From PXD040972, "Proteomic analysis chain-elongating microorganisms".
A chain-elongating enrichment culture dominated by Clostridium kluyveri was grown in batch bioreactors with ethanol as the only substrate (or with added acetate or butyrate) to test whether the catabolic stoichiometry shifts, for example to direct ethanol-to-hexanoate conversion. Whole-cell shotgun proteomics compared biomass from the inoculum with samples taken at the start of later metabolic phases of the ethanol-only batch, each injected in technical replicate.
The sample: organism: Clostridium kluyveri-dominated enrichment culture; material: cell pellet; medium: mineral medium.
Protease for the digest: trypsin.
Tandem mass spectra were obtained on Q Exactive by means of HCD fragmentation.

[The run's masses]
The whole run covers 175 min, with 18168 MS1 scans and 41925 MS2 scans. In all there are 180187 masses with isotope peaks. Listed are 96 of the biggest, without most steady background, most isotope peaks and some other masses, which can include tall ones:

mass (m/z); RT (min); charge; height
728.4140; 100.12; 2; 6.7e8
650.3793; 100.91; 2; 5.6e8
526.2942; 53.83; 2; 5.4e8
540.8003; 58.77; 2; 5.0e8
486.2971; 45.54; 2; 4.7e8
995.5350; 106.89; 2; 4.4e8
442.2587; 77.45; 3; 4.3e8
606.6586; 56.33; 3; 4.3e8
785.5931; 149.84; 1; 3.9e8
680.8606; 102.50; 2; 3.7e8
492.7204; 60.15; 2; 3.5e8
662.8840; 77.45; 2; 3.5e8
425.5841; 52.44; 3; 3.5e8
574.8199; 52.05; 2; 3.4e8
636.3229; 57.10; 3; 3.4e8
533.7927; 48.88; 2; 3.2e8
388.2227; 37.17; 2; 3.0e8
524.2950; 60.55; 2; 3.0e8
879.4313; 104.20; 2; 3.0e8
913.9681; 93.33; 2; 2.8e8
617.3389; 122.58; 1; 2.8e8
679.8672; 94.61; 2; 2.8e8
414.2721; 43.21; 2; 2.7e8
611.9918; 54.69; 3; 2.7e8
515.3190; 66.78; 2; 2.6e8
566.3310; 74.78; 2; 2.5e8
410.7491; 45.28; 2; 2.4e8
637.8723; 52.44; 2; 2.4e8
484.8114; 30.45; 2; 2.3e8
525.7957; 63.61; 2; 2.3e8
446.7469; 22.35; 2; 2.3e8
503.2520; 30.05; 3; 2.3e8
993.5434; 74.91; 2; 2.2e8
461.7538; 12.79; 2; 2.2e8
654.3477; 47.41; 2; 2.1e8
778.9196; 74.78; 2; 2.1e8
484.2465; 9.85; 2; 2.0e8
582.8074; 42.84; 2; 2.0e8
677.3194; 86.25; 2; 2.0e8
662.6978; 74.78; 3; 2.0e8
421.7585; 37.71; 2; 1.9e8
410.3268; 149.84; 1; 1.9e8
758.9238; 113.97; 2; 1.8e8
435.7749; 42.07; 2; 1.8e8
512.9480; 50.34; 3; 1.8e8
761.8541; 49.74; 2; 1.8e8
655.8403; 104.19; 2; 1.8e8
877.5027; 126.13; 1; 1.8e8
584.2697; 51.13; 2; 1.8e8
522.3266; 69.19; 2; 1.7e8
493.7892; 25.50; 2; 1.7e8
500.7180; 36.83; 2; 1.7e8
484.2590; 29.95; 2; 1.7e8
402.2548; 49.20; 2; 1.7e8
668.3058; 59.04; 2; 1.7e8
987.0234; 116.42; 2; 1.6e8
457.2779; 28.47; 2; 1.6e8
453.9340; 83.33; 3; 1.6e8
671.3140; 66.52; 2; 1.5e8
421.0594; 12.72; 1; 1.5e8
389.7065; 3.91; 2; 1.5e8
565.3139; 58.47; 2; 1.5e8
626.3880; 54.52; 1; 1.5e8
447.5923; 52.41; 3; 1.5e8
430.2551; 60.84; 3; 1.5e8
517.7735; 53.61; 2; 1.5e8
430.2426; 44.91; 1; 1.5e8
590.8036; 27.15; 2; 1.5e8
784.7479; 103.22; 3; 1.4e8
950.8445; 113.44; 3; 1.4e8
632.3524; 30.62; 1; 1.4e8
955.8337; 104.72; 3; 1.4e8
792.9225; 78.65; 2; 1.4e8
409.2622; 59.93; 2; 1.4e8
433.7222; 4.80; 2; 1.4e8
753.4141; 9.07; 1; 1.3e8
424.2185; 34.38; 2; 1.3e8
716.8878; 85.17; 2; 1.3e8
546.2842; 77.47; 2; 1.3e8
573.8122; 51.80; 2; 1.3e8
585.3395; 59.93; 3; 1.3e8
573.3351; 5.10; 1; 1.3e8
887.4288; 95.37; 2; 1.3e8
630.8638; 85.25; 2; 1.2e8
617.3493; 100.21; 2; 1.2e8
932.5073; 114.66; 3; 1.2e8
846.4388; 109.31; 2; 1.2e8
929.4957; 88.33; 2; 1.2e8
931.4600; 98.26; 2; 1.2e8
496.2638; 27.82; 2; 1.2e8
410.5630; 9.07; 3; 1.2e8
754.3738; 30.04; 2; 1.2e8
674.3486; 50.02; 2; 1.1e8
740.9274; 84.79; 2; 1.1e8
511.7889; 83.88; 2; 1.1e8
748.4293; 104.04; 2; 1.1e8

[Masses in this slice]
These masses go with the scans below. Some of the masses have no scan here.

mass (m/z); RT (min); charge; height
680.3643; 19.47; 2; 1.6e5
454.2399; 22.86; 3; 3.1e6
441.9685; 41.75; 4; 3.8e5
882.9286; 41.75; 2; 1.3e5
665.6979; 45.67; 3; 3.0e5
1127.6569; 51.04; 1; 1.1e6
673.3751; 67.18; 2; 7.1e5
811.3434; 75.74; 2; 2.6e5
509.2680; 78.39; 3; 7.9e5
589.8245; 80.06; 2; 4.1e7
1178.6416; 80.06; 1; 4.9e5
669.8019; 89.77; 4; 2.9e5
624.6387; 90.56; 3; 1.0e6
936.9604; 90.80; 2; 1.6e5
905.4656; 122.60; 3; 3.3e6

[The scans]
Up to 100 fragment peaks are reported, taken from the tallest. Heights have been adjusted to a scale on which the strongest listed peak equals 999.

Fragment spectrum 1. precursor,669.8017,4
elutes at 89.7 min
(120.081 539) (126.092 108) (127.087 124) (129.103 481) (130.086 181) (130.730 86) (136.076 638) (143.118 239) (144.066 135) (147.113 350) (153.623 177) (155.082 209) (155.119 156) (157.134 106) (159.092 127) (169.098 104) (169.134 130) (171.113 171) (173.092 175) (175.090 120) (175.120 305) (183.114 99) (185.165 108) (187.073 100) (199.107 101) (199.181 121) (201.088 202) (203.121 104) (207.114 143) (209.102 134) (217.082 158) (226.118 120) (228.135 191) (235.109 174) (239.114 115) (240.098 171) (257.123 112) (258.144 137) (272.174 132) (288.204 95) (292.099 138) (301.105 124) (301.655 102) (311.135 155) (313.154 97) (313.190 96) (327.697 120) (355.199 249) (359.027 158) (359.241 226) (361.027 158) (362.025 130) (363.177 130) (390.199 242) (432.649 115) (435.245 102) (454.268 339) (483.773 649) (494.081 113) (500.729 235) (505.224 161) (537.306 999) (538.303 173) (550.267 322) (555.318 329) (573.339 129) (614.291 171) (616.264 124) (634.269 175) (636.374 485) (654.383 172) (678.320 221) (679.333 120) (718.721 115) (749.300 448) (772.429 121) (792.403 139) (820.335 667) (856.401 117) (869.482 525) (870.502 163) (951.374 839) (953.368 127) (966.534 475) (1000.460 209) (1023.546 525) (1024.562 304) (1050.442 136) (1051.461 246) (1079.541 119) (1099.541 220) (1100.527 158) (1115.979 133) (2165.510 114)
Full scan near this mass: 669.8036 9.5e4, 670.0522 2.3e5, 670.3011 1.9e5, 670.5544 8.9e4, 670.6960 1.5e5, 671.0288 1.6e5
Peak annotations: 120.081 [Imm-F]; 129.103 [y1-H2O]; 130.086 [y1-NH3]; 147.113 [y1]; 226.118 [b2-H2O]; 258.144 [y2-H2O]; 363.177 [b3-H2O]; 390.199 [y3]; 500.729 [b10++]; 505.224 [y4]; 550.267 [b11++]; 614.291 [b12++]; 616.264 [y5-H2O]; 634.269 [y5]; 678.320 [b13++]; 749.300 [y6]; 820.335 [y7]; 951.374 [y8]; 1050.442 [y9]
Possible identities:
1. DKHAFEGGSAVQQAEAVMADEDNEK - 0.99

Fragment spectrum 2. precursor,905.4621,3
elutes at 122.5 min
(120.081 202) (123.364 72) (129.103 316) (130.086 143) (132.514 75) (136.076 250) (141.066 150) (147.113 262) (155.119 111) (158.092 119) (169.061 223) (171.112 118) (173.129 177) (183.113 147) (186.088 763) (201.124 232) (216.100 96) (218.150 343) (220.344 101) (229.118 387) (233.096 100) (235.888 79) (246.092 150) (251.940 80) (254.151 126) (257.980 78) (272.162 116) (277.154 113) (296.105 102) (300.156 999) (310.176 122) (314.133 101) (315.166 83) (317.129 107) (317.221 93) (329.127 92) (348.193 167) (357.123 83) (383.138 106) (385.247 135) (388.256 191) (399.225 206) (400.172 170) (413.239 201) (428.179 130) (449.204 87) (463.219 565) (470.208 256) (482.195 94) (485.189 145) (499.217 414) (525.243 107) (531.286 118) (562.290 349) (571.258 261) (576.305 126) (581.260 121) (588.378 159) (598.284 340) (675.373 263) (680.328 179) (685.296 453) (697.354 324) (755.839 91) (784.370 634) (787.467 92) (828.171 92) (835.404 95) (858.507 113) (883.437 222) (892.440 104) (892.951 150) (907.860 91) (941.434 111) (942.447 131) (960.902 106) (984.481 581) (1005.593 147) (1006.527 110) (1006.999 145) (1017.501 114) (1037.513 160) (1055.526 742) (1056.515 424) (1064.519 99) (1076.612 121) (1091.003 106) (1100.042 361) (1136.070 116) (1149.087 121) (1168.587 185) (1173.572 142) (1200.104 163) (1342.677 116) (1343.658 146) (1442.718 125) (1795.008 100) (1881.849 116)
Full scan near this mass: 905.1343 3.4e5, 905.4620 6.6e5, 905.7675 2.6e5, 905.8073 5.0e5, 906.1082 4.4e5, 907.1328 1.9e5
Peak annotations: 129.103 [y1-H2O]; 130.086 [y1-NH3]; 136.076 [Imm-Y]; 147.113 [y1]; 201.124 [a2]; 229.118 [b2]; 272.162 [a3]; 300.156 [b3]; 310.176 [y2]; 314.133 [int(PTD)]; 315.166 [int(VNT)]; 348.193 [int(ALY)]; 385.247 [a4]; 413.239 [b4]; 428.179 [int(PTDN)]; 463.219 [int(DALY)]; 470.208 [y3]; 499.217 [int(PTDNA)]; 571.258 [y4]; 576.305 [b5]; 598.284 [int(PTDNAV)]; 675.373 [b6]; 685.296 [y5]; 784.370 [y6]; 883.437 [y7]; 984.481 [y8]; 1037.513 [y9-H2O]; 1055.526 [y9]; 1168.587 [y10]; 1173.572 [b11]; 1342.677 [y12]
Possible identities:
1. IDALYVPTDNAVVSSIATVVNTC(+57.02)YK isolated at M+1 - 0.98

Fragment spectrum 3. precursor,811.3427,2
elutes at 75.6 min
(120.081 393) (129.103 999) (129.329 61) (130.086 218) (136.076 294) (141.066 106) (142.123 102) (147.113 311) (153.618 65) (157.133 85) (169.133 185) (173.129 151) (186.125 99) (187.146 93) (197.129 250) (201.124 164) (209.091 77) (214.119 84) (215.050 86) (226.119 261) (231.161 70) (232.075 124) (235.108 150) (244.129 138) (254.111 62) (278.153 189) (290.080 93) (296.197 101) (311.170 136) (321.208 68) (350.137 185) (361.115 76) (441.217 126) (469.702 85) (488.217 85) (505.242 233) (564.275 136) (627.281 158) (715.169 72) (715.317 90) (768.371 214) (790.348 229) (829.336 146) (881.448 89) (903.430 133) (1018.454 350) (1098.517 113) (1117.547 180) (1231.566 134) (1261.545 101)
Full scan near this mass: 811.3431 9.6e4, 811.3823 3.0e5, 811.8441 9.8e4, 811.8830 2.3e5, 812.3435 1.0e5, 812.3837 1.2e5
Peak annotations: 120.081 [Imm-F]; 129.103 [y1-H2O]; 130.086 [y1-NH3]; 136.076 [Imm-Y]; 147.113 [y1]; 232.075 [b2]; 361.115 [b3]; 564.275 [y5]; 768.371 [y7]; 881.448 [y8]; 1098.517 [y10]; 1261.545 [y11]
Possible identities:
1. AC(+57.02)EYGC(+57.02)LGFGTC(+57.02)VK - 0.99

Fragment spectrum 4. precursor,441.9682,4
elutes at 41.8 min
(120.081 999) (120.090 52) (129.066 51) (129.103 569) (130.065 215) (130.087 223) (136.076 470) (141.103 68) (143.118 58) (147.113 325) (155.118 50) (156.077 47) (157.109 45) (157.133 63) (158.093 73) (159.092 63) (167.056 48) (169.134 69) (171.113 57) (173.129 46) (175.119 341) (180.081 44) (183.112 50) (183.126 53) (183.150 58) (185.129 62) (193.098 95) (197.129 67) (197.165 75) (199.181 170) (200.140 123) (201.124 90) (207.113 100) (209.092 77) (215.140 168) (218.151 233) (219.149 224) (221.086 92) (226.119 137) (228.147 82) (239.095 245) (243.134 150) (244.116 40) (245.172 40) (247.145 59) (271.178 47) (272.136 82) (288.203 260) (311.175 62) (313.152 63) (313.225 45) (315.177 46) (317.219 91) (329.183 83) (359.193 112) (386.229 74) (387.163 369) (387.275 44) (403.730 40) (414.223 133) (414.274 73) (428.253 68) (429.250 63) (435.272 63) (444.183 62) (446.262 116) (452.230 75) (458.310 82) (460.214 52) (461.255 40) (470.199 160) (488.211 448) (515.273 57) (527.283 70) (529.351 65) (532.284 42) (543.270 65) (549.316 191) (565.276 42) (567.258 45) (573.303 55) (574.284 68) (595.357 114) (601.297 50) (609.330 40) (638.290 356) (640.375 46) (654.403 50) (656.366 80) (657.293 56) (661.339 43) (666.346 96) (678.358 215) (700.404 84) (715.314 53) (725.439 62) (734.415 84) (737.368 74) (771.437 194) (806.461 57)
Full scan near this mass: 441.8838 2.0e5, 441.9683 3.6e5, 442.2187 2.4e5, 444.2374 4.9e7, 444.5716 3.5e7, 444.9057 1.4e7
Peak annotations: 120.081 [Imm-F]; 157.109 [y1-H2O]; 158.093 [y1-NH3]; 175.119 [y1]; 271.178 [y2-NH3]; 272.136 [b2]; 288.203 [y2]; 387.163 [b3]; 403.730 [y6++]; 435.272 [y3]; 460.214 [a4]; 470.199 [b4-H2O]; 488.211 [b4]; 532.284 [y4-NH3]; 549.316 [y4]; 573.303 [a5]; 601.297 [b5]; 678.358 [y5]; 806.461 [y6]
Possible identities:
1. RDDTIEDNKENFIR - 0.99

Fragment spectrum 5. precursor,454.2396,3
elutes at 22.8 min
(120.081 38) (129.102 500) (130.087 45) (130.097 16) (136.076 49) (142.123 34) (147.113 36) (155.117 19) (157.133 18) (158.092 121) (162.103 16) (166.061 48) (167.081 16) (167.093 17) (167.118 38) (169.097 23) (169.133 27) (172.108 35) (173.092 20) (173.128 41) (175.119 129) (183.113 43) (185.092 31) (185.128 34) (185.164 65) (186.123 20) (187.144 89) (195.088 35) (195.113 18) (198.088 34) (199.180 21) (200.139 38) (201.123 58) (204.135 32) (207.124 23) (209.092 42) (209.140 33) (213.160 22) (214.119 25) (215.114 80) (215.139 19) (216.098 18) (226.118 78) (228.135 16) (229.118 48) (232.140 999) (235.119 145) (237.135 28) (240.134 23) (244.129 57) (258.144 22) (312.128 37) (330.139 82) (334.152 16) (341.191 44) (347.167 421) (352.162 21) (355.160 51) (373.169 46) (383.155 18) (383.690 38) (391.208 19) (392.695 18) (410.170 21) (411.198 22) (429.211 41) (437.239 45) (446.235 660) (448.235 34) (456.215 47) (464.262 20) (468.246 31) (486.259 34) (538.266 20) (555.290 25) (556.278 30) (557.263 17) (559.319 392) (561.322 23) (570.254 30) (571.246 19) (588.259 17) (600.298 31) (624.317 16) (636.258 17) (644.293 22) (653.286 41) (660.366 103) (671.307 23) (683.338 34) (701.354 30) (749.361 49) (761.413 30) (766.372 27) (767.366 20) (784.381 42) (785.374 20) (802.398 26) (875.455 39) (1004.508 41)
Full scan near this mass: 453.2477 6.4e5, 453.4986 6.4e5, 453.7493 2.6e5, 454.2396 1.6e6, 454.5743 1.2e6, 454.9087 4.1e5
Peak annotations: 158.092 [y1-NH3]; 175.119 [y1]; 185.164 [int(IV-CO)]; 187.144 [int(TI-CO)]; 198.088 [int(NT-H2O)]; 201.123 [a2]; 213.160 [int(IV)]; 215.114 [y2-NH3]; 215.139 [int(TI)]; 216.098 [int(NT)]; 229.118 [b2]; 232.140 [y2]; 235.119 [b4-NH3++]; 240.134 [int(KE-H2O)]; 244.129 [int(DK)]; 258.144 [int(KE)]; 330.139 [y3-NH3]; 347.167 [y3]; 355.160 [int(DKE-H2O)]; 373.169 [int(DKE)]; 392.695 [b7-H2O++]; 429.211 [y4-NH3]; 446.235 [y4]; 448.235 [precursor-H2O+++]; 468.246 [b4-H2O]; 486.259 [b4]; 559.319 [y5]; 600.298 [b5]; 624.317 [y11++]; 660.366 [y6]; 683.338 [b6-H2O]; 761.413 [y7]; 784.381 [b7-H2O]; 785.374 [b7-NH3]; 802.398 [b7]; 875.455 [y8]; 1004.508 [y9]
Possible identities:
1. IDKENTTIVN(+0.98)GR - 0.99

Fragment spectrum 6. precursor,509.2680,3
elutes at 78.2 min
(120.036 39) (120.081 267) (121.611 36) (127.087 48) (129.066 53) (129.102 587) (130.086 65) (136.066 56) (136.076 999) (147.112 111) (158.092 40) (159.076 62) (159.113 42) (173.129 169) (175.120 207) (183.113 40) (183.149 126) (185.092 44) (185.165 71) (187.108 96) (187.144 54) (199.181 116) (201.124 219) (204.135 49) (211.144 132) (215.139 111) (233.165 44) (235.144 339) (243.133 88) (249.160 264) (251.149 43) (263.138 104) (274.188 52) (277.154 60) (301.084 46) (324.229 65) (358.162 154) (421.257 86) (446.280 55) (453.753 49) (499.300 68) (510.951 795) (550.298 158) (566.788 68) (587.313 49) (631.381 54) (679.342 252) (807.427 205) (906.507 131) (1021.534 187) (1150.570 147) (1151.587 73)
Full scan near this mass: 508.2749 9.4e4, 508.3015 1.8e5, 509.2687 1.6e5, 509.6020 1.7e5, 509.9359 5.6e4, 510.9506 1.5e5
Peak annotations: 120.081 [Imm-F]; 136.076 [Imm-Y]; 158.092 [y1-NH3]; 175.120 [y1]; 215.139 [int(IE-CO)]; 235.144 [a2]; 243.133 [int(IE)]; 249.160 [int(YI-CO)]; 263.138 [b2]; 274.188 [y2]; 277.154 [int(YI)]; 358.162 [int(IED)]; 421.257 [y3]; 453.753 [y7++]; 550.298 [y4]; 566.788 [y9-H2O++]; 679.342 [y5]; 807.427 [y6]; 906.507 [y7]; 1021.534 [y8]; 1150.570 [y9]
Possible identities:
1. VYIEDVKEEFVR - 0.99

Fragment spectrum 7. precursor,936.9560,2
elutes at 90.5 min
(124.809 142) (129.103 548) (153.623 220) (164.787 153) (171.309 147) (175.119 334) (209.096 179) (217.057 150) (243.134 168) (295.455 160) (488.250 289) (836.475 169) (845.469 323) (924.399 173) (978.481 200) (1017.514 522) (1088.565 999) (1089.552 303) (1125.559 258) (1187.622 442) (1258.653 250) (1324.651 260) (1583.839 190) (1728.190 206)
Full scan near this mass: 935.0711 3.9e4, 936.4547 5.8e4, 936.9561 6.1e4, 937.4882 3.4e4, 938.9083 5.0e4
Peak annotations: 129.103 [y1-H2O]; 243.134 [b2]; 978.481 [y9]; 1125.559 [y10]; 1324.651 [y12]
Possible identities:
1. ELASFAQFGSDLDKESK isolated at M+1 - 0.90

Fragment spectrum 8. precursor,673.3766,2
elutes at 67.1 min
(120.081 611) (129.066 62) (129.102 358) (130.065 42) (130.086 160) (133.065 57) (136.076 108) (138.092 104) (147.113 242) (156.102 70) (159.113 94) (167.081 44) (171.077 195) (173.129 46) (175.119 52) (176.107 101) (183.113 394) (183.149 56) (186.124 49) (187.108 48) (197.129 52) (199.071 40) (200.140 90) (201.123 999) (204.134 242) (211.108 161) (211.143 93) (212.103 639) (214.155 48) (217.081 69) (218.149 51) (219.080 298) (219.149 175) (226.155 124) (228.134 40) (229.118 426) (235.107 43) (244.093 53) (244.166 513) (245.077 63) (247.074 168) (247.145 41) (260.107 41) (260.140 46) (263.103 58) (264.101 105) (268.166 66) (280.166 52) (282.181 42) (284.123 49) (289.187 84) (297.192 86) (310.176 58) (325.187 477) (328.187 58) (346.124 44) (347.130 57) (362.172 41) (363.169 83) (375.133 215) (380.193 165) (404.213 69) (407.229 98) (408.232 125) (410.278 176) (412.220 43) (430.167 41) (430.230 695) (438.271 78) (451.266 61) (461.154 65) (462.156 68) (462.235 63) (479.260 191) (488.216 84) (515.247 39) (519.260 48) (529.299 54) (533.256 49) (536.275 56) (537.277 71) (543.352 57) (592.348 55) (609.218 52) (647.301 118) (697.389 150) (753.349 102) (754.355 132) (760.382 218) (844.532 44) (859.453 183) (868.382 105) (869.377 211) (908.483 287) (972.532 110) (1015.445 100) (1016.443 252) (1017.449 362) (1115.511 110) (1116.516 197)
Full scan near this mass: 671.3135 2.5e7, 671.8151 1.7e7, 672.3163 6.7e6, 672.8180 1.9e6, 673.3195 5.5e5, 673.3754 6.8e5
Peak annotations: 129.102 [y1-H2O]; 130.086 [y1-NH3]; 147.113 [y1]; 183.149 [a2]; 186.124 [y2-H2O]; 187.108 [y2-NH3]; 204.134 [y2]; 211.143 [b2]; 297.192 [a3]; 325.187 [b3]; 410.278 [a4]; 412.220 [y4-H2O]; 430.230 [y4]; 438.271 [b4]; 529.299 [y5]; 697.389 [y7]; 908.483 [y9]
Possible identities:
1. IPNIPNPAVPEGK - 0.98
Further peaks fit a co-eluting peptide: DMQLVINEDAAK, 2+, precursor 673.83. Ions: 218.149 [y2]; 247.074 [b2]; 289.187 [y3]; 375.133 [b3]; 404.213 [y4]; 488.216 [b4]; 533.256 [y5]; 647.301 [y6]; 760.382 [y7]; 859.453 [y8]; 972.532 [y9]

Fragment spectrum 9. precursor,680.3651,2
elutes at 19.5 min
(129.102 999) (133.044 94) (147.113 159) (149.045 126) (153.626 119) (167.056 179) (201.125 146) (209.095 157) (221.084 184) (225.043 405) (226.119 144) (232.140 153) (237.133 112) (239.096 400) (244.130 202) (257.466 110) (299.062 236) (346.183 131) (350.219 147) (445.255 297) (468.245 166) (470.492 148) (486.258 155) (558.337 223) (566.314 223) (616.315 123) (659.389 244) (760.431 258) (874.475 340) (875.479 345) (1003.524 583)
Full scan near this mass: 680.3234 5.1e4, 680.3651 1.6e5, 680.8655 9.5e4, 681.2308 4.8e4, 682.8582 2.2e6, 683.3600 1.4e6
Against scan 5, the neutral mass is about 0.98 Da lighter. The peaks in common include scan 5's b4 and y2. Shifted by that mass: scan 5's y3 to 346.183, y4 to 445.255, y5 to 558.337, y6 to 659.389, y7 to 760.431.
Peak annotations: 201.125 [a2]; 232.140 [y2]; 346.183 [y3]; 445.255 [y4]; 468.245 [b4-H2O]; 486.258 [b4]; 558.337 [y5]; 566.314 [y10++]; 659.389 [y6]; 760.431 [y7]; 874.475 [y8]; 875.479 [y8 13C]; 1003.524 [y9]
Possible identities:
1. IDKENTTIVNGR - 0.99

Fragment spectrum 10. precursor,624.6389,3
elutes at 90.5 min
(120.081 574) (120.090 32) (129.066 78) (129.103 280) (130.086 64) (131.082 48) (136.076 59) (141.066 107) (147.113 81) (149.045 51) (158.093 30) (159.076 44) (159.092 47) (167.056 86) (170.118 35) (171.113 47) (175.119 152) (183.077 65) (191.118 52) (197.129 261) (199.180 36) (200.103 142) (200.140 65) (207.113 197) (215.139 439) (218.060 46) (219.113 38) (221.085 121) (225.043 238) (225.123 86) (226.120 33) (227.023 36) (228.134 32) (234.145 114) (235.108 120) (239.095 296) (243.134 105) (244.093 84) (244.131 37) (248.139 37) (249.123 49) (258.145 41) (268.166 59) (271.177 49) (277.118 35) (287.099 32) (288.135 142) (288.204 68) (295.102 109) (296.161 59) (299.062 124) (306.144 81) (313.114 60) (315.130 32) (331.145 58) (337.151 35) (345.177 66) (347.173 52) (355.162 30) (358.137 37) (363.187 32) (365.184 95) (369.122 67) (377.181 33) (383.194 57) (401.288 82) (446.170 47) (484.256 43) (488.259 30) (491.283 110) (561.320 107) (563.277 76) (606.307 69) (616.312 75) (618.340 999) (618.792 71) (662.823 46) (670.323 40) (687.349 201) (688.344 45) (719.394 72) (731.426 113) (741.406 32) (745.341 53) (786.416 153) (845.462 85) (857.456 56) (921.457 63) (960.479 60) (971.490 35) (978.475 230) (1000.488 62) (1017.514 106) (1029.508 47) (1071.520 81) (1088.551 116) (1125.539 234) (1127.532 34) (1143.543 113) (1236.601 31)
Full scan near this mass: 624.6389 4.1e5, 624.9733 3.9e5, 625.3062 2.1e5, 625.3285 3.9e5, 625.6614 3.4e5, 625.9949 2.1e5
Peak annotations: 120.081 [Imm-F]; 129.103 [y1-H2O]; 130.086 [y1-NH3]; 147.113 [y1]; 215.139 [a2]; 225.123 [b2-H2O]; 234.145 [y2]; 243.134 [b2]; 288.135 [int(ASF-H2O)]; 296.161 [b3-H2O]; 306.144 [int(ASF)]; 345.177 [y3-H2O]; 347.173 [int(FAQ)]; 363.187 [y3]; 377.181 [int(ASFA)]; 383.194 [b4-H2O]; 491.283 [y4]; 563.277 [y10++]; 606.307 [y5]; 618.792 [y11-NH3++]; 662.823 [y12++]; 719.394 [y6]; 921.457 [y8]; 978.475 [y9]; 1125.539 [y10]
Possible identities:
1. ELASFAQFGSDLDKESK - 0.99

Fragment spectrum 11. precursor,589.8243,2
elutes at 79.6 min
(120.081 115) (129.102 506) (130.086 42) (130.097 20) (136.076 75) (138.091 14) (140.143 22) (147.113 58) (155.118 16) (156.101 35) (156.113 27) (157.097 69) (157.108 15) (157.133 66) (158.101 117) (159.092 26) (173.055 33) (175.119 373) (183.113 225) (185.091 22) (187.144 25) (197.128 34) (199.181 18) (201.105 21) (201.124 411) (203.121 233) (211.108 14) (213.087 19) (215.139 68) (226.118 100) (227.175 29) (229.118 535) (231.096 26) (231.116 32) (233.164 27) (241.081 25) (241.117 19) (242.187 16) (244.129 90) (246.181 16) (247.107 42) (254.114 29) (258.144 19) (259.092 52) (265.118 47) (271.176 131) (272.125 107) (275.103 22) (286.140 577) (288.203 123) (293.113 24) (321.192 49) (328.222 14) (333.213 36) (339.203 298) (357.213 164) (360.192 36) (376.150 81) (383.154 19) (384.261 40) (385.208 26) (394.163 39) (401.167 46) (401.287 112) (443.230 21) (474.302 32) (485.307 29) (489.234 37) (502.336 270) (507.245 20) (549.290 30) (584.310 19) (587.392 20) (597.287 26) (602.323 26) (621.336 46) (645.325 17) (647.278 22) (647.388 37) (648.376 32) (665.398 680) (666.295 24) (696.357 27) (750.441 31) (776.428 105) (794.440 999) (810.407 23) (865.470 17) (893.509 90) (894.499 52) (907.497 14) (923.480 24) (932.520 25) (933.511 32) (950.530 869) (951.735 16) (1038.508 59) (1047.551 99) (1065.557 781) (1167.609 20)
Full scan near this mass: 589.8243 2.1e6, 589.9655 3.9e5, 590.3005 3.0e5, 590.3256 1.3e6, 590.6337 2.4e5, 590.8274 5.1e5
Peak annotations: 129.102 [int(GV-CO)]; 136.076 [Imm-Y]; 157.097 [int(GV)]; 157.108 [y1-H2O]; 173.055 [int(DG)]; 175.119 [y1]; 187.144 [int(TI-CO)]; 197.128 [int(TI-H2O)]; 199.181 [int(IL-CO)]; 201.124 [a2]; 211.108 [b2-H2O]; 215.139 [int(TI)]; 227.175 [int(IL)]; 229.118 [b2]; 247.107 [int(YT-H2O)]; 258.144 [a3]; 265.118 [int(YT)]; 271.176 [y2-NH3]; 272.125 [int(DGV)]; 275.103 [int(EY-H2O)]; 286.140 [b3]; 288.203 [y2]; 293.113 [int(EY)]; 328.222 [int(TIL)]; 357.213 [a4]; 376.150 [int(EYT-H2O)]; 384.261 [y3-NH3]; 385.208 [b4]; 394.163 [int(EYT)]; 401.167 [int(DGVE)]; 401.287 [y3]; 485.307 [y4-NH3]; 502.336 [y4]; 507.245 [int(EYTI)]; 647.388 [y5-H2O]; 648.376 [y5-NH3]; 665.398 [y5]; 776.428 [y6-H2O]; 794.440 [y6]; 893.509 [y7]; 932.520 [y8-H2O]; 933.511 [y8-NH3]; 950.530 [y8]; 1047.551 [y9-H2O]; 1065.557 [y9]
Possible identities:
1. IDGVEYTILR - 0.99

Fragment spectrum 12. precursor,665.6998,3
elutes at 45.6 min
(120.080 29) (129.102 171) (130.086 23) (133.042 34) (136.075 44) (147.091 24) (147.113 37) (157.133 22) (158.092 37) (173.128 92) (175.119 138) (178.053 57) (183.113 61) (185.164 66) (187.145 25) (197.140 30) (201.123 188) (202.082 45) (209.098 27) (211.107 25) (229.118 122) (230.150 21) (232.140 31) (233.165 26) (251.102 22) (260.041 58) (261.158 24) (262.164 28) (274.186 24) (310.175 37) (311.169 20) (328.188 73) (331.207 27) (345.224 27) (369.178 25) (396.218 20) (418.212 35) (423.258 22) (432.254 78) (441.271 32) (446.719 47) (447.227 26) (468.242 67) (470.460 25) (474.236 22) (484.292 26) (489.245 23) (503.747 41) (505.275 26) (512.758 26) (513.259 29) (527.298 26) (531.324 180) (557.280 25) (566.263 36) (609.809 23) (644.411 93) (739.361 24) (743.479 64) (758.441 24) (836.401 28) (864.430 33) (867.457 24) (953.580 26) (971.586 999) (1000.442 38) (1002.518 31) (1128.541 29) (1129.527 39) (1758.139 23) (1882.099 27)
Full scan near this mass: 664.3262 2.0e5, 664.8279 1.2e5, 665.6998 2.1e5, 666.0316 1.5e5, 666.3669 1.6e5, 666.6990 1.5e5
Peak annotations: none made
Possible identities: unknown

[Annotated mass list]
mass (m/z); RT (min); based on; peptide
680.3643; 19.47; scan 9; IDKENTTIVNGR
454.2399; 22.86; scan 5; IDKENTTIVN(+0.98)GR
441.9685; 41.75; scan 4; RDDTIEDNKENFIR
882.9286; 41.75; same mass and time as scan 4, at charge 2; RDDTIEDNKENFIR
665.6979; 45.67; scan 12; not assigned
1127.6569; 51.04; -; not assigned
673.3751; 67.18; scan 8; IPNIPNPAVPEGK
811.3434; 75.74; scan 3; AC(+57.02)EYGC(+57.02)LGFGTC(+57.02)VK
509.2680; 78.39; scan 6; VYIEDVKEEFVR
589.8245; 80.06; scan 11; IDGVEYTILR
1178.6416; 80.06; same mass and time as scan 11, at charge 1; IDGVEYTILR
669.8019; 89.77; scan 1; DKHAFEGGSAVQQAEAVMADEDNEK
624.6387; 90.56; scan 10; ELASFAQFGSDLDKESK
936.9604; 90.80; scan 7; ELASFAQFGSDLDKESK isolated at M+1
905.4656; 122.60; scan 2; IDALYVPTDNAVVSSIATVVNTC(+57.02)YK isolated at M+1